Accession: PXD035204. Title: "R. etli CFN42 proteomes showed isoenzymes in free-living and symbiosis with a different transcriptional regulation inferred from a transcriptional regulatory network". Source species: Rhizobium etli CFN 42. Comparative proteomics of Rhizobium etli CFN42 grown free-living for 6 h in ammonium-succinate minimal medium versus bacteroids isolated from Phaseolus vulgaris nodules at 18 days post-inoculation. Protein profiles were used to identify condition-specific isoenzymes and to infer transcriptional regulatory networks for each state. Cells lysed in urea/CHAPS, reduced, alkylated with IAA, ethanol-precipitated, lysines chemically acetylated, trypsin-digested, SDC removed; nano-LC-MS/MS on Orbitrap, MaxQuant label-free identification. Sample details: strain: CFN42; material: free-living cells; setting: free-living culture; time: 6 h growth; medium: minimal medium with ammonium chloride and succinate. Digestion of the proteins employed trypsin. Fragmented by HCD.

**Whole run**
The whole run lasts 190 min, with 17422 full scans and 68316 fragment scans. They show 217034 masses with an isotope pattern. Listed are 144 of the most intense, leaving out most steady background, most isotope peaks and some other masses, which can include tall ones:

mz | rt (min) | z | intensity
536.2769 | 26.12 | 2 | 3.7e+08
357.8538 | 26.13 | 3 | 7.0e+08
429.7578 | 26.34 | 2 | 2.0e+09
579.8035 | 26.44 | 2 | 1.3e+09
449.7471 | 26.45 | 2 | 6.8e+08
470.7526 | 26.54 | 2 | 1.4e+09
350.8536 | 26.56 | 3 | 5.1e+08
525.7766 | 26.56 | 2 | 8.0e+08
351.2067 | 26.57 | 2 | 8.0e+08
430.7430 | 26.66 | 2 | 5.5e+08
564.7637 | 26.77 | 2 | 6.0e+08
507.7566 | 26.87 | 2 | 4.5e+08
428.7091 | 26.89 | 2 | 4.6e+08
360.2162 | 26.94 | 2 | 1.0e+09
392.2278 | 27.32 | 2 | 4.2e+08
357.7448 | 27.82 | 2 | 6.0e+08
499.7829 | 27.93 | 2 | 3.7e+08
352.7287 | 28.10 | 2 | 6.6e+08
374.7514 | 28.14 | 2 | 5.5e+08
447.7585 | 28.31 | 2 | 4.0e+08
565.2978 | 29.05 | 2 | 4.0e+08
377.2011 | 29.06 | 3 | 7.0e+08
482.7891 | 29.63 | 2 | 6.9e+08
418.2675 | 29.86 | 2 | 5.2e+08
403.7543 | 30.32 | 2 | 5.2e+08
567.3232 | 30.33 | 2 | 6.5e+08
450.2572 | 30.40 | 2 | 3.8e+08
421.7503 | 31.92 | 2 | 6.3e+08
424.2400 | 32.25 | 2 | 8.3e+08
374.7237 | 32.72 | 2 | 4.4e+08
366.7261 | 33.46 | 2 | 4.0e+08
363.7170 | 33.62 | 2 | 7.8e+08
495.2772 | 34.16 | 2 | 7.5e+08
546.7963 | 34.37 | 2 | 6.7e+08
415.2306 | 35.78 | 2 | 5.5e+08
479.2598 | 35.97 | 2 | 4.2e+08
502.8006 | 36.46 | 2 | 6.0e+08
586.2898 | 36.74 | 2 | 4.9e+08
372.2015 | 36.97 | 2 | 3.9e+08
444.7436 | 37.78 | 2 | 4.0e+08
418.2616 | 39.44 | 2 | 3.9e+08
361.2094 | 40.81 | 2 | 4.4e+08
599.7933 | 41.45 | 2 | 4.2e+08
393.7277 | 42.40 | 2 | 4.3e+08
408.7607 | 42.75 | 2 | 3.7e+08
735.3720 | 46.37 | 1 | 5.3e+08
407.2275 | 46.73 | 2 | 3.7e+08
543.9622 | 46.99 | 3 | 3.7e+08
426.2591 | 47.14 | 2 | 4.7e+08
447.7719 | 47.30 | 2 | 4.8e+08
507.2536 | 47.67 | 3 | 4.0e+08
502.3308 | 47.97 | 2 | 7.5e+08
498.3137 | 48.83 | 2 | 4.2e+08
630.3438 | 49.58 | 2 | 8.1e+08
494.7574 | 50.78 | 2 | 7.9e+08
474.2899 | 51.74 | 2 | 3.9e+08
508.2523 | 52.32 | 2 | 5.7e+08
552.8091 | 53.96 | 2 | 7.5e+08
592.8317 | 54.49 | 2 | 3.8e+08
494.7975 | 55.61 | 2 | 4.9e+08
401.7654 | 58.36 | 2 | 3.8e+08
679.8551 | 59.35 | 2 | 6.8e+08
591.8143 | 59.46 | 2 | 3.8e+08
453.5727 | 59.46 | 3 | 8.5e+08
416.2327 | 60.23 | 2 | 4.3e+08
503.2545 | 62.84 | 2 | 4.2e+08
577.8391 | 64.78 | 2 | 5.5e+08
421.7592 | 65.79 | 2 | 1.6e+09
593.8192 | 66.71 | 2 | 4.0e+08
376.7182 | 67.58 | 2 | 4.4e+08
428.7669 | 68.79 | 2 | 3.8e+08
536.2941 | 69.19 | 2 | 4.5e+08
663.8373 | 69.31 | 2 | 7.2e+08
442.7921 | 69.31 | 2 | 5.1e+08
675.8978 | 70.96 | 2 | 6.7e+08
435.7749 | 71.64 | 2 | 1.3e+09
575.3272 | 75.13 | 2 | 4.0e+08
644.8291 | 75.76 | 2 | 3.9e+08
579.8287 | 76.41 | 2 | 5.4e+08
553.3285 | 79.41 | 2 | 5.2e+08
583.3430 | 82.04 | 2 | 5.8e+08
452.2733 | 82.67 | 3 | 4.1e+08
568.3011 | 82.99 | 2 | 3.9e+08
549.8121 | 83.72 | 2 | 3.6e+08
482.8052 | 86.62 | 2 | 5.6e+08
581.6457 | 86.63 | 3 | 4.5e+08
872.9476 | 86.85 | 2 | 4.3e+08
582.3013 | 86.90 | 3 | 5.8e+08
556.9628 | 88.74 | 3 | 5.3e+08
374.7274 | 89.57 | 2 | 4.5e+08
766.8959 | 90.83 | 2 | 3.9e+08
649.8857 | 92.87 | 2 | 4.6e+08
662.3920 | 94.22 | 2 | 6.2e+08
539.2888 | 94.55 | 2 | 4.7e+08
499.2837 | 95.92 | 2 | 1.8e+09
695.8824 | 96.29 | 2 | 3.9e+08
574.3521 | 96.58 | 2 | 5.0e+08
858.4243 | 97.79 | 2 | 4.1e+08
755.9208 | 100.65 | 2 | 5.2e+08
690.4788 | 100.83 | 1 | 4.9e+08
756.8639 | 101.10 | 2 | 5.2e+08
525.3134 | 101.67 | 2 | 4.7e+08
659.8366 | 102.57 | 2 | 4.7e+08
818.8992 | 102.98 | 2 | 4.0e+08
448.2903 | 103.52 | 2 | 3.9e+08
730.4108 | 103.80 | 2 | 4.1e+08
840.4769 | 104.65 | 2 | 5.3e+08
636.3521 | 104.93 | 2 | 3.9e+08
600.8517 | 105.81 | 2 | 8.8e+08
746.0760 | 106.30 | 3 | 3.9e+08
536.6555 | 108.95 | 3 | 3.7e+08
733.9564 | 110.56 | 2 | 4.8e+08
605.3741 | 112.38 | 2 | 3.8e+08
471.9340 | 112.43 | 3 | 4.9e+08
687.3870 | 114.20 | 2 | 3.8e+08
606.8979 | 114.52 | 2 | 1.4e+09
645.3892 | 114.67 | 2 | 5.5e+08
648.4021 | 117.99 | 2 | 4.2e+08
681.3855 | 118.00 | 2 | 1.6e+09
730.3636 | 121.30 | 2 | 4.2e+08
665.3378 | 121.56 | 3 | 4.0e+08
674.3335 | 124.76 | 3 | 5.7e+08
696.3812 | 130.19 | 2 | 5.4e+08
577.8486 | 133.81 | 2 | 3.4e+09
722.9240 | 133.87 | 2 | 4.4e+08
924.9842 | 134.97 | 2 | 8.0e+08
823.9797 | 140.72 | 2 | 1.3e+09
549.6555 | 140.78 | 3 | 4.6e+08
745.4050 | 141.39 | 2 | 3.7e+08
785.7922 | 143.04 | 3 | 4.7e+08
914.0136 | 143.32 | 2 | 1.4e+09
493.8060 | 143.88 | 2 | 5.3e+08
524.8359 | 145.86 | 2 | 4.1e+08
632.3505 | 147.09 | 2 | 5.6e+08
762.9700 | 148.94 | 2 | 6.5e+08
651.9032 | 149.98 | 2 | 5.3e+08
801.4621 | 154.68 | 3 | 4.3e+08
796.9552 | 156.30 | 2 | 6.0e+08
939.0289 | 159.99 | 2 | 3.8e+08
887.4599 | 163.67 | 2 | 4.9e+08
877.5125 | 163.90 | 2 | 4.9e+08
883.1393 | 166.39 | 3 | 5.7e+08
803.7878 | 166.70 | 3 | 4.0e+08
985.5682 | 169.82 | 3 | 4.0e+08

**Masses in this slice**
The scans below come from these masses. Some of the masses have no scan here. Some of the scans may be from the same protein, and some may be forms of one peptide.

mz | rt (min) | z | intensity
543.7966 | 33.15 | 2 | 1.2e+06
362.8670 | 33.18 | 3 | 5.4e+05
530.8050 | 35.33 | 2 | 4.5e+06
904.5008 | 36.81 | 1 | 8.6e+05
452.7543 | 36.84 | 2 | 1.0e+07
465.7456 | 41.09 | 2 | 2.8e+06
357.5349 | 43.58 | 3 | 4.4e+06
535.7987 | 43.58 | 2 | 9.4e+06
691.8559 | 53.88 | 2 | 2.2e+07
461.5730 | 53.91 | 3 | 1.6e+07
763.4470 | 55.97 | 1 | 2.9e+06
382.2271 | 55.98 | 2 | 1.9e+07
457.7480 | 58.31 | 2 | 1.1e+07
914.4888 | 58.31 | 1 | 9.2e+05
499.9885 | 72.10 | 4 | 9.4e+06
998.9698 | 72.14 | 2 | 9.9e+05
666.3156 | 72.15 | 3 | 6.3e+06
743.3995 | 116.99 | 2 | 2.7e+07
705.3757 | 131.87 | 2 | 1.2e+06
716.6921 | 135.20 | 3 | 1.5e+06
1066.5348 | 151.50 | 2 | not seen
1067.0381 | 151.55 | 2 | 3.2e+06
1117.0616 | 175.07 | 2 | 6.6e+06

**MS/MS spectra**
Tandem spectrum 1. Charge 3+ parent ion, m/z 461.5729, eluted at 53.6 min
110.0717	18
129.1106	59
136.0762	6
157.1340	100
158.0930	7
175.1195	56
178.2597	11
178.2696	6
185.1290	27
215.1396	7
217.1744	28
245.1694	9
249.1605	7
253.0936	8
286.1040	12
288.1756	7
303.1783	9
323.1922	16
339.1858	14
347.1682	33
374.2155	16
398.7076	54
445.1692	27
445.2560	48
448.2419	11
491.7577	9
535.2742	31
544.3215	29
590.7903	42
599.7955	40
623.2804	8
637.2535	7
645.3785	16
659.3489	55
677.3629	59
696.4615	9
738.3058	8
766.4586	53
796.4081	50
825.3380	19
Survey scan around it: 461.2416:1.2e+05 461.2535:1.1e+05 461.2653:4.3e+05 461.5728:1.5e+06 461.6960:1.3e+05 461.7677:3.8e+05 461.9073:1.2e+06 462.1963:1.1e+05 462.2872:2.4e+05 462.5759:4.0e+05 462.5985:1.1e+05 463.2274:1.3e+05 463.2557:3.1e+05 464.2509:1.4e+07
Likeliest peptide: ALESSVHDVAAAGR
Estimated confidence: 0.99
Other possibilities: none
Protein: Arginase (argI, Q2K3I8)
Marked peaks:
immonium H	110.0717
a2	157.1340
y1-NH3	158.0930
y1	175.1195
b2	185.1290
int. HD	253.0936
y3	303.1783
y4	374.2155
y8++	398.7076
y5	445.2560
y9++	448.2419
y10++	491.7577
y11++	535.2742
y6	544.3215
y12-H2O++	590.7903
y12++	599.7955
y7	659.3489
y8	796.4081

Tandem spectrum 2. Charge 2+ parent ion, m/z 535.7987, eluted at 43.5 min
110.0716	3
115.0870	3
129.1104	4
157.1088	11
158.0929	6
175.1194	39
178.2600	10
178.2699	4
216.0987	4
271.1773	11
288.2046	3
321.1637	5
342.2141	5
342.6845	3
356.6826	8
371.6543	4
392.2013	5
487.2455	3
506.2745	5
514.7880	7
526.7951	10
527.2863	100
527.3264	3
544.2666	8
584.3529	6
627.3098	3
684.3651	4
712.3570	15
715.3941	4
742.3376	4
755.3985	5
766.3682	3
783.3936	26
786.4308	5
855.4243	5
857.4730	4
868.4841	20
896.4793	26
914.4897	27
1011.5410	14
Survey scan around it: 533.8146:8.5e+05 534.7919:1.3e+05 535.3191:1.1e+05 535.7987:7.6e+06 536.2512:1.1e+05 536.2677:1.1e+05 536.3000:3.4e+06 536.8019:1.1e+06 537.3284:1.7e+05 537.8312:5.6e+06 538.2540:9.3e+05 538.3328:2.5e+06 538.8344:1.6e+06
Likeliest peptide: RGAAMGPAALR
Estimated confidence: 0.99
Other possibilities: none
Protein: Arginase (argI, Q2K3I8)
Marked peaks:
y1-H2O	157.1088
y1-NH3	158.0929
y1	175.1194
y2-NH3	271.1773
y2	288.2046
b7++	321.1637
y3-NH3	342.2141
b8++	356.6826
b9++	392.2013
b5	487.2455
precursor-H2O++	526.7951
precursor-NH3++	527.2863
y5	527.3264
b6	544.2666
y6	584.3529
a8	684.3651
b8	712.3570
y7	715.3941
a9	755.3985
b9-NH3	766.3682
b9	783.3936
y8	786.4308
y9	857.4730
a10	868.4841
b10	896.4793
y10	914.4897

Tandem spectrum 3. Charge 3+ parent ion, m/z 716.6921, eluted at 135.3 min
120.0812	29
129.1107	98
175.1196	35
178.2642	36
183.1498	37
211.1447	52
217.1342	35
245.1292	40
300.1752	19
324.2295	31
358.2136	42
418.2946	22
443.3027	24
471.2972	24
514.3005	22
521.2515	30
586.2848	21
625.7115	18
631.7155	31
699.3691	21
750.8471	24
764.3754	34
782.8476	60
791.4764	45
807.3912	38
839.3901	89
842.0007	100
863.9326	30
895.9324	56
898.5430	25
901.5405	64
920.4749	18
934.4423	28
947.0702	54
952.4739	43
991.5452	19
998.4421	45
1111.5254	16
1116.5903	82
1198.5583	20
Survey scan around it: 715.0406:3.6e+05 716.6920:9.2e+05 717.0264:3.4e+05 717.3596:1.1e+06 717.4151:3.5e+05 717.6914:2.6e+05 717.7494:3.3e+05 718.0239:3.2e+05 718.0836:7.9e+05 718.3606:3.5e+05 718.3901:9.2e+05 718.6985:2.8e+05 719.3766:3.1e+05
Likeliest peptide: FPLILGGDHSLSM[Oxidation]GSVSGMAR
Estimated confidence: 0.99
Other possibilities: none
Protein: Arginase (argI, Q2K3I8)
Marked peaks:
immonium F	120.0812
y1	175.1196
a2	217.1342
b2	245.1292
int. PLI	324.2295
b3	358.2136
a4	443.3027
b4	471.2972
y5	521.2515
y16-CH4SO++	750.8471
y8	764.3754
y16++	782.8476
y17-CH4SO++	807.3912
y17++	839.3901
y18-CH4SO++	863.9326
y18++	895.9324
y19-CH4SO++	920.4749
y10-CH4SO	934.4423
y19++	952.4739
y10	998.4421
y11	1111.5254
y12	1198.5583

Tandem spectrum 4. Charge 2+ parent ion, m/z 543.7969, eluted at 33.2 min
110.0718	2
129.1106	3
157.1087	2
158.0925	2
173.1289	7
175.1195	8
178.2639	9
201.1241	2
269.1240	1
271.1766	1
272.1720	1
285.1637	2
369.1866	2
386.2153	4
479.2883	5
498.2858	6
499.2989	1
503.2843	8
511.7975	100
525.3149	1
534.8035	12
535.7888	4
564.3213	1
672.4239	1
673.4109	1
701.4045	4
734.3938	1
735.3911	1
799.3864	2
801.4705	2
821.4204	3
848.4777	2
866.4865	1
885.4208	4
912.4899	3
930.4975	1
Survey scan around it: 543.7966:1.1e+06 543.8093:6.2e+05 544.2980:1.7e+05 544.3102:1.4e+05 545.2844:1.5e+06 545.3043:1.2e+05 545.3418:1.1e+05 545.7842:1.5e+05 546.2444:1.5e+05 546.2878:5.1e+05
Against scan 2, this peptide measures about 16.00 Da heavier. The peaks in common include that scan's y1. Moved by the same mass: that scan's b9 to 799.3864, b10 to 912.4899, y10 to 930.4975.
Likeliest peptide: RGAAM[Oxidation]GPAALR
Estimated confidence: 0.90
Other possibilities: none
Protein: Arginase (argI, Q2K3I8)
Marked peaks:
y1-H2O	157.1087
y1-NH3	158.0925
y1	175.1195
y2-NH3	271.1766
b3	285.1637
precursor-CH4SO++	511.7975
b9-CH4SO	735.3911
b9	799.3864
b10-CH4SO	848.4777
y10-CH4SO	866.4865
b10	912.4899
y10	930.4975

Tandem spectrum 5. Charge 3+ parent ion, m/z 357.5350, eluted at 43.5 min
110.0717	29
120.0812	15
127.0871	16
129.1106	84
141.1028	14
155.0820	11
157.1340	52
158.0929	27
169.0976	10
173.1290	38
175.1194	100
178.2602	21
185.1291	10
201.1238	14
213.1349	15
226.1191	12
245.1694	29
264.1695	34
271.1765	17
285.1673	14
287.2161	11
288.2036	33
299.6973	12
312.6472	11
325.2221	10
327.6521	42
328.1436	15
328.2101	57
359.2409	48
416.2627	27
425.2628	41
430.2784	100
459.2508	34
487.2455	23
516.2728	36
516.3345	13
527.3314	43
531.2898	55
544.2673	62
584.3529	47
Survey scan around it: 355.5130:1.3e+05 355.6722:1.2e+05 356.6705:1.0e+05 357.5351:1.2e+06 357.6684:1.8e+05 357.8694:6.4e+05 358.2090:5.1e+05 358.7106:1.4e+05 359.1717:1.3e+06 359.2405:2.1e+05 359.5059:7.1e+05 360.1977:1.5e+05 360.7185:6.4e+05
The same neutral mass as scan 2, at another charge and at about the same time. Shared peaks include scan 2's b5, b6, y1, y2, y5 and y6.
Likeliest peptide: RGAAMGPAALR
Estimated confidence: 0.99
Other possibilities: none
Protein: Arginase (argI, Q2K3I8)
Marked peaks:
int. GP-CO	127.0871
int. PA-CO	141.1028
int. GP	155.0820
int. AL-CO	157.1340
y1-NH3	158.0929
int. PA	169.0976
y1	175.1194
int. AL	185.1291
int. GPA	226.1191
y5++	264.1695
y2-NH3	271.1765
b3	285.1673
y2	288.2036
b7-NH3++	312.6472
y3	359.2409
y4	430.2784
a5	459.2508
b5	487.2455
a6	516.2728
y5	527.3314
b6	544.2673
y6	584.3529

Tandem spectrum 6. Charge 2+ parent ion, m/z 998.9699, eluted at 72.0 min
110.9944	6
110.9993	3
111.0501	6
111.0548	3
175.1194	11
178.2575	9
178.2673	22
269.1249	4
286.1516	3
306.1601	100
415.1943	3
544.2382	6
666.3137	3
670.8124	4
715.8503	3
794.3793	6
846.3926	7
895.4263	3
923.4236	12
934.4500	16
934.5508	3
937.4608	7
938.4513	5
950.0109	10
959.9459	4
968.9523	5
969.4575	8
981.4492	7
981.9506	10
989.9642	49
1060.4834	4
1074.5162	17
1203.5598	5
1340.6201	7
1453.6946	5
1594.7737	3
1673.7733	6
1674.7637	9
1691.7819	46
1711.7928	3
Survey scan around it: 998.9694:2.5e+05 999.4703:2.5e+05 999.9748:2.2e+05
Likeliest peptide: EREEIHEHGVNVFDMR
Estimated confidence: 0.99
Other possibilities: none
Protein: Arginase (argI, Q2K3I8)
Marked peaks:
y1	175.1194
b2-NH3	269.1249
b2	286.1516
y2	306.1601
b3	415.1943
b4	544.2382
y11++	670.8124
b6	794.3793
b14++	846.3926
a7	895.4263
b7	923.4236
y15++	934.4500
y8	937.4608
precursor-H2O++	989.9642
b8	1060.4834
y9	1074.5162
y10	1203.5598
y11	1340.6201
y12	1453.6946
b14-H2O	1673.7733
b14-NH3	1674.7637
b14	1691.7819
y14	1711.7928

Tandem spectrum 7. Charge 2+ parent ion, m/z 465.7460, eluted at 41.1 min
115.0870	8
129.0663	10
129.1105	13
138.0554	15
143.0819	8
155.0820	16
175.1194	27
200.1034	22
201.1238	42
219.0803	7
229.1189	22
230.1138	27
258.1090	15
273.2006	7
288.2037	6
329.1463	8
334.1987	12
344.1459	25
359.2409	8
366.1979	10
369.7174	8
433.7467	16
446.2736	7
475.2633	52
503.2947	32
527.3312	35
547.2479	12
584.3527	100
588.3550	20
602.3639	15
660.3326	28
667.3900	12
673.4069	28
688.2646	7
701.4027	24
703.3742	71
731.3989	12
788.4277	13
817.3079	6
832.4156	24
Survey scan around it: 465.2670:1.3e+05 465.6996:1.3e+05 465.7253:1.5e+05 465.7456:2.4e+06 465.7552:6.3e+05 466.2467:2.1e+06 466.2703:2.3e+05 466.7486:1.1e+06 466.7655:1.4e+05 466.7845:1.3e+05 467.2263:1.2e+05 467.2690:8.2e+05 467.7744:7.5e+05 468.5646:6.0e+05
Compared with scan 2, the neutral mass is about 140.11 Da lighter. The peaks in common include that scan's y1, y2, y5 and y6.
Likeliest peptide: GAAM[Oxidation]GPAALR
Estimated confidence: 0.99
Other possibilities: none
Protein: Arginase (argI, Q2K3I8)
Marked peaks:
b2	129.0663
y1	175.1194
b3	200.1034
y2	288.2037
y7-CH4SO++	334.1987
y3	359.2409
y7++	366.1979
precursor-CH4SO++	433.7467
y5	527.3312
y6	584.3527
y7-CH4SO	667.3900
Probable co-eluting peptide: AADAVGAVTR/2 at m/z 465.75, with b2 143.0819, b3 258.1090, b4 329.1463, y4 446.2736, y5 503.2947, y6 602.3639, y8 788.4277

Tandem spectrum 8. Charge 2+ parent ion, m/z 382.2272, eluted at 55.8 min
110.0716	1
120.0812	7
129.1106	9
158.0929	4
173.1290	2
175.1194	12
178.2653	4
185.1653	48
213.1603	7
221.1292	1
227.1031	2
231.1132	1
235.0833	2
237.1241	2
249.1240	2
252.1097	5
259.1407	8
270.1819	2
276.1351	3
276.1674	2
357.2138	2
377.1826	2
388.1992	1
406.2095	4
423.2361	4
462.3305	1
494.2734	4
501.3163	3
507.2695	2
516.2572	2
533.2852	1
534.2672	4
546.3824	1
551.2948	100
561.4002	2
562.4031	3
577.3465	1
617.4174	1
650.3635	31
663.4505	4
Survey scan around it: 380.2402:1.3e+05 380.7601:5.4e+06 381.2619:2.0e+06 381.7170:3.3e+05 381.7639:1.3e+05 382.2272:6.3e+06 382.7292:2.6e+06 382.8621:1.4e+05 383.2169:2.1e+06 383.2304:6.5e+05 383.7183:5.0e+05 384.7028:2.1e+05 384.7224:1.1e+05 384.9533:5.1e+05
Likeliest peptide: IVGAFTR
Estimated confidence: 0.99
Other possibilities: none
Protein: Arginase (argI, Q2K3I8)
Marked peaks:
immonium F	120.0812
y1-NH3	158.0929
y1	175.1194
a2	185.1653
b2	213.1603
int. FT-CO	221.1292
int. FT-H2O	231.1132
int. FT	249.1240
y2-NH3	259.1407
b3	270.1819
int. GAF	276.1351
y2	276.1674
int. GAFT	377.1826
y3-NH3	406.2095
y3	423.2361
y4	494.2734
y5-H2O	533.2852
y5-NH3	534.2672
y5	551.2948
y6	650.3635

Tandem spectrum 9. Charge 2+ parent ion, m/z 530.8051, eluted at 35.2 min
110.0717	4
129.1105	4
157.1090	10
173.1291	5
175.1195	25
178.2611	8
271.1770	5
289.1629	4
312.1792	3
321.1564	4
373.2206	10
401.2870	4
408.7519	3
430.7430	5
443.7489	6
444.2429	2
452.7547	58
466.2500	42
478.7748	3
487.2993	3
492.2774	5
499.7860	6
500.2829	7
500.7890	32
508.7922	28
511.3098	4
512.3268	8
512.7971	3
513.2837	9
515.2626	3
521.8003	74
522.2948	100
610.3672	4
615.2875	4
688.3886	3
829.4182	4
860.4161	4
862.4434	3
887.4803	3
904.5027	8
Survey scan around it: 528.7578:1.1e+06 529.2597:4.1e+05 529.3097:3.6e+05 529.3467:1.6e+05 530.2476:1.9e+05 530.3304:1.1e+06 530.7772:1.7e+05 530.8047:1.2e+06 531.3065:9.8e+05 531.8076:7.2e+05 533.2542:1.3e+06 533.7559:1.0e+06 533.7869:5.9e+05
Likeliest peptide: RIFDRPTR
Estimated confidence: 0.70
Other possibilities: none
Protein: Arginase (argI, Q2K3I8), if the peptide is right
Marked peaks:
y1-H2O	157.1090
y1	175.1195
y3	373.2206
b7++	443.7489
y7-NH3++	444.2429
y7++	452.7547
y4-H2O	511.3098
b4-NH3	515.2626
precursor-H2O++	521.8003
precursor-NH3++	522.2948
b5	688.3886
y7-NH3	887.4803
y7	904.5027

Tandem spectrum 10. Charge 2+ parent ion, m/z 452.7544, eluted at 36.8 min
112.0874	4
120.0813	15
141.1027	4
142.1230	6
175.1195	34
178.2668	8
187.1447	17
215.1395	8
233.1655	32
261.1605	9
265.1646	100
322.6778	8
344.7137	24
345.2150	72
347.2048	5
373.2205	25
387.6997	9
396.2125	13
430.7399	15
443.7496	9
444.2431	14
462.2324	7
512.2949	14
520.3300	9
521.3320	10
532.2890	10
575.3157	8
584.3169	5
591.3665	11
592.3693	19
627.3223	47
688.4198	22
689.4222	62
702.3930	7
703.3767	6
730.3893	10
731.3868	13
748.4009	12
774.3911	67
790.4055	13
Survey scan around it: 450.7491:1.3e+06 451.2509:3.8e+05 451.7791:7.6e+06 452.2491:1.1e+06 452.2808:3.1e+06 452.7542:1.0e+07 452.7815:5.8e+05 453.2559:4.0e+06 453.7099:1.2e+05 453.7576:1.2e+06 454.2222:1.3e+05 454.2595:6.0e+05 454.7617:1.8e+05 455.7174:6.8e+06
Likeliest peptide: IFDRPTR
Estimated confidence: 0.99
Other possibilities: none
Protein: Arginase (argI, Q2K3I8)
Marked peaks:
immonium R-NH3	112.0874
immonium F	120.0813
y1	175.1195
a2	233.1655
b2	261.1605
y4++	265.1646
y5++	322.6778
y3	373.2205
y6-NH3++	387.6997
y6++	396.2125
precursor-H2O++	443.7496
precursor-NH3++	444.2431
y4-NH3	512.2949
b4	532.2890
y5-NH3	627.3223
a6	702.3930
b6	730.3893
y6-NH3	774.3911

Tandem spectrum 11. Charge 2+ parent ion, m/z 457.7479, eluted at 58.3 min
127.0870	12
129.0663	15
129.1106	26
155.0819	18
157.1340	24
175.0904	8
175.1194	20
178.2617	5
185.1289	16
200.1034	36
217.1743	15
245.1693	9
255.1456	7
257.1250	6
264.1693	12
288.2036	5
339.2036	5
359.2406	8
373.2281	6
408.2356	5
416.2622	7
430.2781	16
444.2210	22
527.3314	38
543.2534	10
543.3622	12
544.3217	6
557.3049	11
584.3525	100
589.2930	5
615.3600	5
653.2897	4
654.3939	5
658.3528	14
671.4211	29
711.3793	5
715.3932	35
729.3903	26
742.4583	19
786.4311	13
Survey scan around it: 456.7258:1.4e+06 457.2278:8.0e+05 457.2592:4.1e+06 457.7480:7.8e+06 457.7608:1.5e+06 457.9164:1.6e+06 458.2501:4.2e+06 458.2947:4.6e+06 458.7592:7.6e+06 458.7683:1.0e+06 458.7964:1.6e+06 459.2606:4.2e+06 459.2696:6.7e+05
Against scan 7, this peptide measures about 16.00 Da lighter. Shared peaks include scan 7's b2, b3, y1, y2, y3, y5 and y6.
Likeliest peptide: GAAMGPAALR
Estimated confidence: 0.99
Other possibilities: none
Protein: Arginase (argI, Q2K3I8)
Marked peaks:
int. GP-CO	127.0870
b2	129.0663
int. GP	155.0819
y1	175.1194
b3	200.1034
y5++	264.1693
y2	288.2036
y3	359.2406
y4	430.2781
y5	527.3314
y6	584.3525
y7	715.3932
y8	786.4311
Probable co-eluting peptide: ALATIGPDR/2 at m/z 457.26, with b2 185.1289, y4 444.2210, y5 557.3049, y6 658.3528, y7 729.3903

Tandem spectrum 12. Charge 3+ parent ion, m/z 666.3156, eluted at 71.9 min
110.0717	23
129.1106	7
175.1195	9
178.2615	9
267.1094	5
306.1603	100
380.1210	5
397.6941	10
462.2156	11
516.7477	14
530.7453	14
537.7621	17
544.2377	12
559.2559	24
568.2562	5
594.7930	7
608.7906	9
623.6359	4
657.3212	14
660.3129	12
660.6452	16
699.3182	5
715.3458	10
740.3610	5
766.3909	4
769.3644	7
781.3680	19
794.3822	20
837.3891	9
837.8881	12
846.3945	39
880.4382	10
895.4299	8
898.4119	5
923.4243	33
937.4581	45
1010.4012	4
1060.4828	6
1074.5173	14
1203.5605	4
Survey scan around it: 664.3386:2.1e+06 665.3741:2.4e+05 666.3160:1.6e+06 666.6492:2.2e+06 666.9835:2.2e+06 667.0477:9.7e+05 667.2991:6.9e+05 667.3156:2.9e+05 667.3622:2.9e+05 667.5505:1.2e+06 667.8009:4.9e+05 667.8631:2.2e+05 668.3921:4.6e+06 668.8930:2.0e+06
The same neutral mass as scan 6, in a different charge state and at about the same time. Recurring here: scan 6's b7, b8, b14++, y1, y2, y8, y9 and y10.
Likeliest peptide: EREEIHEHGVNVFDMR
Estimated confidence: 0.98
Other possibilities: none
Protein: Arginase (argI, Q2K3I8)
Marked peaks:
immonium H	110.0717
y1	175.1195
int. HE	267.1094
y2	306.1603
b6++	397.6941
b7++	462.2156
b8++	530.7453
y9++	537.7621
b4	544.2377
b9++	559.2559
y4	568.2562
b10++	608.7906
b5	657.3212
precursor-H2O+++	660.3129
precursor-NH3+++	660.6452
b12++	715.3458
a6	766.3909
y6	781.3680
b6	794.3822
b14-H2O++	837.3891
b14-NH3++	837.8881
b14++	846.3945
y7	880.4382
a7	895.4299
b7	923.4243
y8	937.4581
b8	1060.4828
y9	1074.5173
y10	1203.5605

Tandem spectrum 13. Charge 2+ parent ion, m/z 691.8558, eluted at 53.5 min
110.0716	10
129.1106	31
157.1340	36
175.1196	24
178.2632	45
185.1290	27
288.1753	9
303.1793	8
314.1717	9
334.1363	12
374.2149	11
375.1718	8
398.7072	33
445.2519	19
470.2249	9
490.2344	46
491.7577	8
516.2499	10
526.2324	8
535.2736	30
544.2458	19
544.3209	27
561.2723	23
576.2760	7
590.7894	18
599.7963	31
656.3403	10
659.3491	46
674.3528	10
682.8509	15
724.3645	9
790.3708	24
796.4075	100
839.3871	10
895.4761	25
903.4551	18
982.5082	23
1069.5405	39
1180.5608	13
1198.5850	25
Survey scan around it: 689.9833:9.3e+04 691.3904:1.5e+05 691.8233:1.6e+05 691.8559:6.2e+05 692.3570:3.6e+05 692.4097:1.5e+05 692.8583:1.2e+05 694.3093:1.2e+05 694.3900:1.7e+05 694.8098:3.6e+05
Same neutral mass as scan 1, at another charge and at about the same time. Recurring here: that scan's y5, y6, y7, y8, y8++, y10++, y11++ and y12++.
Likeliest peptide: ALESSVHDVAAAGR
Estimated confidence: 0.99
Other possibilities: none
Protein: Arginase (argI, Q2K3I8)
Marked peaks:
immonium H	110.0716
a2	157.1340
y1	175.1196
b2	185.1290
y3	303.1793
b3	314.1717
y4	374.2149
y8++	398.7072
y5	445.2519
b5-H2O	470.2249
y10++	491.7577
y11++	535.2736
y6	544.3209
y12-H2O++	590.7894
y12++	599.7963
y13++	656.3403
y7	659.3491
precursor-H2O++	682.8509
b7	724.3645
y8	796.4075
b8	839.3871
y9	895.4761
y10	982.5082
y11	1069.5405
y12	1198.5850

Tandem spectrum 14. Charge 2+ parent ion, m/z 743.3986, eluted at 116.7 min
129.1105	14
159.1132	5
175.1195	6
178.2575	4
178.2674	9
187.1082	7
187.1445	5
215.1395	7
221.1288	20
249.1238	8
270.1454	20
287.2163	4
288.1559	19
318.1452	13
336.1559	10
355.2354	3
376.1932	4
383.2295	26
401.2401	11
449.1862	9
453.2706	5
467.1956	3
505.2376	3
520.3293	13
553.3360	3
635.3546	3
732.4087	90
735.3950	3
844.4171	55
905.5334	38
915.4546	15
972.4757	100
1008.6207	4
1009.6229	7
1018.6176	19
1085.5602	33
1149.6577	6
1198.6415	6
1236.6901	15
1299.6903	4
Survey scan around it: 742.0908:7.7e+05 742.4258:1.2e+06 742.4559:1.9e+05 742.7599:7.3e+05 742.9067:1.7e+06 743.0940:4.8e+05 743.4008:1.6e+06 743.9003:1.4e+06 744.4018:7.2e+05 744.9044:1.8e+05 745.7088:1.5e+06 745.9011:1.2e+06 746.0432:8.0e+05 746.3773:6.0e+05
Likeliest peptide: SVTLIGAPLEEGSGR
Estimated confidence: 0.99
Other possibilities: none
Protein: Arginase (argI, Q2K3I8)
Marked peaks:
a2	159.1132
y1	175.1195
b2	187.1082
int. TL-CO	187.1445
int. TL	215.1395
b3-H2O	270.1454
b3	288.1559
int. LIGA	355.2354
y4	376.1932
b4-H2O	383.2295
b4	401.2401
y5	505.2376
b6-H2O	553.3360
y8	844.4171
y9	915.4546
y10	972.4757
y11	1085.5602
y12	1198.6415
y13	1299.6903

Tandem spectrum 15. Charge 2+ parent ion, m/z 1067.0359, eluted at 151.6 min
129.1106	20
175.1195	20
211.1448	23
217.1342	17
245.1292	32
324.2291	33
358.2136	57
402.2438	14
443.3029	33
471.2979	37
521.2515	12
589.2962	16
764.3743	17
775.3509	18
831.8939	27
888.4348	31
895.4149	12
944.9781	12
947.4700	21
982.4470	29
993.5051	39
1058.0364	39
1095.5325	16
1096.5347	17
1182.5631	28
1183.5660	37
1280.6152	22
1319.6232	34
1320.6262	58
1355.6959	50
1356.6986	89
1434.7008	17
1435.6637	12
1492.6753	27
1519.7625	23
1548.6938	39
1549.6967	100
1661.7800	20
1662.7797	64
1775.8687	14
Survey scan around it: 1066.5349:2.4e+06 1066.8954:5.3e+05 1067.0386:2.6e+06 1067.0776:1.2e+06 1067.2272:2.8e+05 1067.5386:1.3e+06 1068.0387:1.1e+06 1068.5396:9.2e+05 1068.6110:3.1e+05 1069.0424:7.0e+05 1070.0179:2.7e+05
Likeliest peptide: FPLILGGDHSLSMGSVSGMAR via the M+1 peak
Estimated confidence: 0.99
Other possibilities: none
Protein: Arginase (argI, Q2K3I8)
Marked peaks:
y1	175.1195
a2	217.1342
b2	245.1292
int. PLI	324.2291
b3	358.2136
a4	443.3029
b4	471.2979
y5	521.2515
y8	764.3743
y9	895.4149
y10	982.4470
y11	1095.5325
y11 13C	1096.5347
y12	1182.5631
y12 13C	1183.5660
y13	1319.6232
y13 13C	1320.6262
y16	1548.6938
y16 13C	1549.6967
y17	1661.7800
y17 13C	1662.7797

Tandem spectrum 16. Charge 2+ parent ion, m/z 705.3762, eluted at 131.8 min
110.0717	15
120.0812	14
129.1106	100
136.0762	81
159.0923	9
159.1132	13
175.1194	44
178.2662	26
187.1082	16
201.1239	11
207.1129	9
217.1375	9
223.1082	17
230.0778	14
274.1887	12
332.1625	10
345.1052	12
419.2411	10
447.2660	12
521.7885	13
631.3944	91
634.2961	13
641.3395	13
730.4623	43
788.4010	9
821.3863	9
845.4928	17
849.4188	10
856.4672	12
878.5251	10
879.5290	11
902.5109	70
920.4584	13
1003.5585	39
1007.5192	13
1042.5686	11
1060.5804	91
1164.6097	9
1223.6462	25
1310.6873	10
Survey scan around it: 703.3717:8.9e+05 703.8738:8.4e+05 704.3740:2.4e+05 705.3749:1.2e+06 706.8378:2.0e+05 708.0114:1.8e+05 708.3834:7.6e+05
Likeliest peptide: VSYGTGDVPFIVR
Estimated confidence: 0.99
Other possibilities: none
Protein: Hypothetical conserved protein (RHE_CH01857, Q2K938)
Marked peaks:
immonium F	120.0812
immonium Y	136.0762
a2	159.1132
y1	175.1194
b2	187.1082
y2	274.1887
b3-H2O	332.1625
y10-H2O++	521.7885
y5	631.3944
y6	730.4623
y7	845.4928
y8	902.5109
y9	1003.5585
y10-H2O	1042.5686
y10	1060.5804
y11	1223.6462
y12	1310.6873

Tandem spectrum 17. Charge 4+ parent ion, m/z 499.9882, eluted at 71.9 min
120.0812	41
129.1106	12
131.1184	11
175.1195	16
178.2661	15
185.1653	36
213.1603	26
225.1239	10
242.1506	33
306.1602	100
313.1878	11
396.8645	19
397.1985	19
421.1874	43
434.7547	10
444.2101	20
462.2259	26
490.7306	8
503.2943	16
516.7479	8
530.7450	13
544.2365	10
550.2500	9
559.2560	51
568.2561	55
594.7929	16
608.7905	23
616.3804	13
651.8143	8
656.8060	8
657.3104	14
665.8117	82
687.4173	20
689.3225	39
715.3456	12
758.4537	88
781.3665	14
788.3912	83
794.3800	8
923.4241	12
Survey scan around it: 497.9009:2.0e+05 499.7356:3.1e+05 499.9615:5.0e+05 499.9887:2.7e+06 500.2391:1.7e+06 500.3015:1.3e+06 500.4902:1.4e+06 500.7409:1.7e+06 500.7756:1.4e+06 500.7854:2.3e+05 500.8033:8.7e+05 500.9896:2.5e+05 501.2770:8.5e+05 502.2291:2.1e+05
Same neutral mass as scan 12, at another charge and at about the same time. Shared peaks include scan 12's b8++, b9++, b10++, b12++, y1, y2, y4 and y6.
Likeliest peptide: EREEIHEHGVNVFDMR
Estimated confidence: 0.99
Other possibilities: none
Protein: Arginase (argI, Q2K3I8)
Marked peaks:
immonium F	120.0812
y1	175.1195
y2	306.1602
int. VNV	313.1878
y3	421.1874
b11+++	444.2101
b8++	530.7450
b4	544.2365
y4-H2O	550.2500
b9++	559.2560
y4	568.2561
b10++	608.7905
b11-H2O++	656.8060
b11++	665.8117
b12++	715.3456
y6	781.3665
b6	794.3800
b7	923.4241

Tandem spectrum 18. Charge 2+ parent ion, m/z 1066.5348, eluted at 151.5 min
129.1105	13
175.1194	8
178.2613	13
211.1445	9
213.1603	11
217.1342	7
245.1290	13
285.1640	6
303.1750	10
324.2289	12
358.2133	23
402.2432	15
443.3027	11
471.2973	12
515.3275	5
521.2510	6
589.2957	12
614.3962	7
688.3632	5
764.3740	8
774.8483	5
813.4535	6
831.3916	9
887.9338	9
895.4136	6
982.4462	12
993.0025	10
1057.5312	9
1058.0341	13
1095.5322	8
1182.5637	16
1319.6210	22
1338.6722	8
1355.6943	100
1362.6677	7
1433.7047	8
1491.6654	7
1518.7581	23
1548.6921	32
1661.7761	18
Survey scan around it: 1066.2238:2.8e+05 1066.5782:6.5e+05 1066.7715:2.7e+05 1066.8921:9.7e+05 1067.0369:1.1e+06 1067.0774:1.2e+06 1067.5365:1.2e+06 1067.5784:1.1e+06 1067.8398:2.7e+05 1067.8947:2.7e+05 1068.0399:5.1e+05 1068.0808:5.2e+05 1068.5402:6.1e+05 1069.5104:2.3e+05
Against scan 3, the neutral mass is about 16.00 Da lighter. The peaks in common include that scan's b2, b3, b4, y1, y5 and y8. Shifted by that mass, divided by the ion's charge: scan 3's y10 to 982.4462, y11 to 1095.5322, y12 to 1182.5637, y16++ to 774.8483, y17++ to 831.3916.
Likeliest peptide: FPLILGGDHSLSMGSVSGMAR
Estimated confidence: 0.99
Other possibilities: none
Protein: Arginase (argI, Q2K3I8)
Marked peaks:
y1	175.1194
int. PL	211.1445
a2	217.1342
b2	245.1290
int. PLI	324.2289
b3	358.2133
a4	443.3027
b4	471.2973
y5	521.2510
y8	764.3740
y16++	774.8483
b8	813.4535
y17++	831.3916
y18++	887.9338
y9	895.4136
y10	982.4462
y20++	993.0025
precursor-H2O++	1057.5312
precursor-H2O++ 13C	1058.0341
y11	1095.5322
y12	1182.5637
y13	1319.6210
y15	1491.6654
y16	1548.6921
y17	1661.7761

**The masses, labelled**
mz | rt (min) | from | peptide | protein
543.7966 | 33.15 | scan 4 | RGAAM[Oxidation]GPAALR | argI
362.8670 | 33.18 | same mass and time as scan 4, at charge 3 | RGAAM[Oxidation]GPAALR | argI
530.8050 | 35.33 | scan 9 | RIFDRPTR (uncertain) | argI, if the peptide is right
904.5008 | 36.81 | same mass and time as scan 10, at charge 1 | IFDRPTR | argI
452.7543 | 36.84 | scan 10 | IFDRPTR | argI
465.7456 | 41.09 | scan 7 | GAAM[Oxidation]GPAALR | argI
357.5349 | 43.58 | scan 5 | RGAAMGPAALR | argI
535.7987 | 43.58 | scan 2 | RGAAMGPAALR | argI
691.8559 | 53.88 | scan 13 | ALESSVHDVAAAGR | argI
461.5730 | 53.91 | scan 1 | ALESSVHDVAAAGR | argI
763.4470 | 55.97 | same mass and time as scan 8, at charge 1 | IVGAFTR | argI
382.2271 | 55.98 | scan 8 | IVGAFTR | argI
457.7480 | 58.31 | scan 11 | GAAMGPAALR | argI
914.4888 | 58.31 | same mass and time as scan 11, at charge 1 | GAAMGPAALR | argI
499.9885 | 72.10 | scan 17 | EREEIHEHGVNVFDMR | argI
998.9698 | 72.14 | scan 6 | EREEIHEHGVNVFDMR | argI
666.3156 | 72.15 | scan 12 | EREEIHEHGVNVFDMR | argI
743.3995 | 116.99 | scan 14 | SVTLIGAPLEEGSGR | argI
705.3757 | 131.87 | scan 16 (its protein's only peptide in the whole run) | VSYGTGDVPFIVR | Hypothetical conserved protein (Q2K938) (rests on one peptide)
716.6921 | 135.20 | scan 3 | FPLILGGDHSLSM[Oxidation]GSVSGMAR | argI
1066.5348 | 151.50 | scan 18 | FPLILGGDHSLSMGSVSGMAR | argI
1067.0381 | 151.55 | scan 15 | FPLILGGDHSLSMGSVSGMAR via the M+1 peak | argI
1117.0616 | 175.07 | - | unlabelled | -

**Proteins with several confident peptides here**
- Scans 1, 2, 3, 4, 5, 6, 7, 8, 10, 11, 12, 13, 14, 15, 17 and 18: 8 peptides of Arginase (argI, Q2K3I8). These scans cover residues 7-32, 72-113, 186-201 and 303-309 of its 311 residues. Scan 9 may belong here too.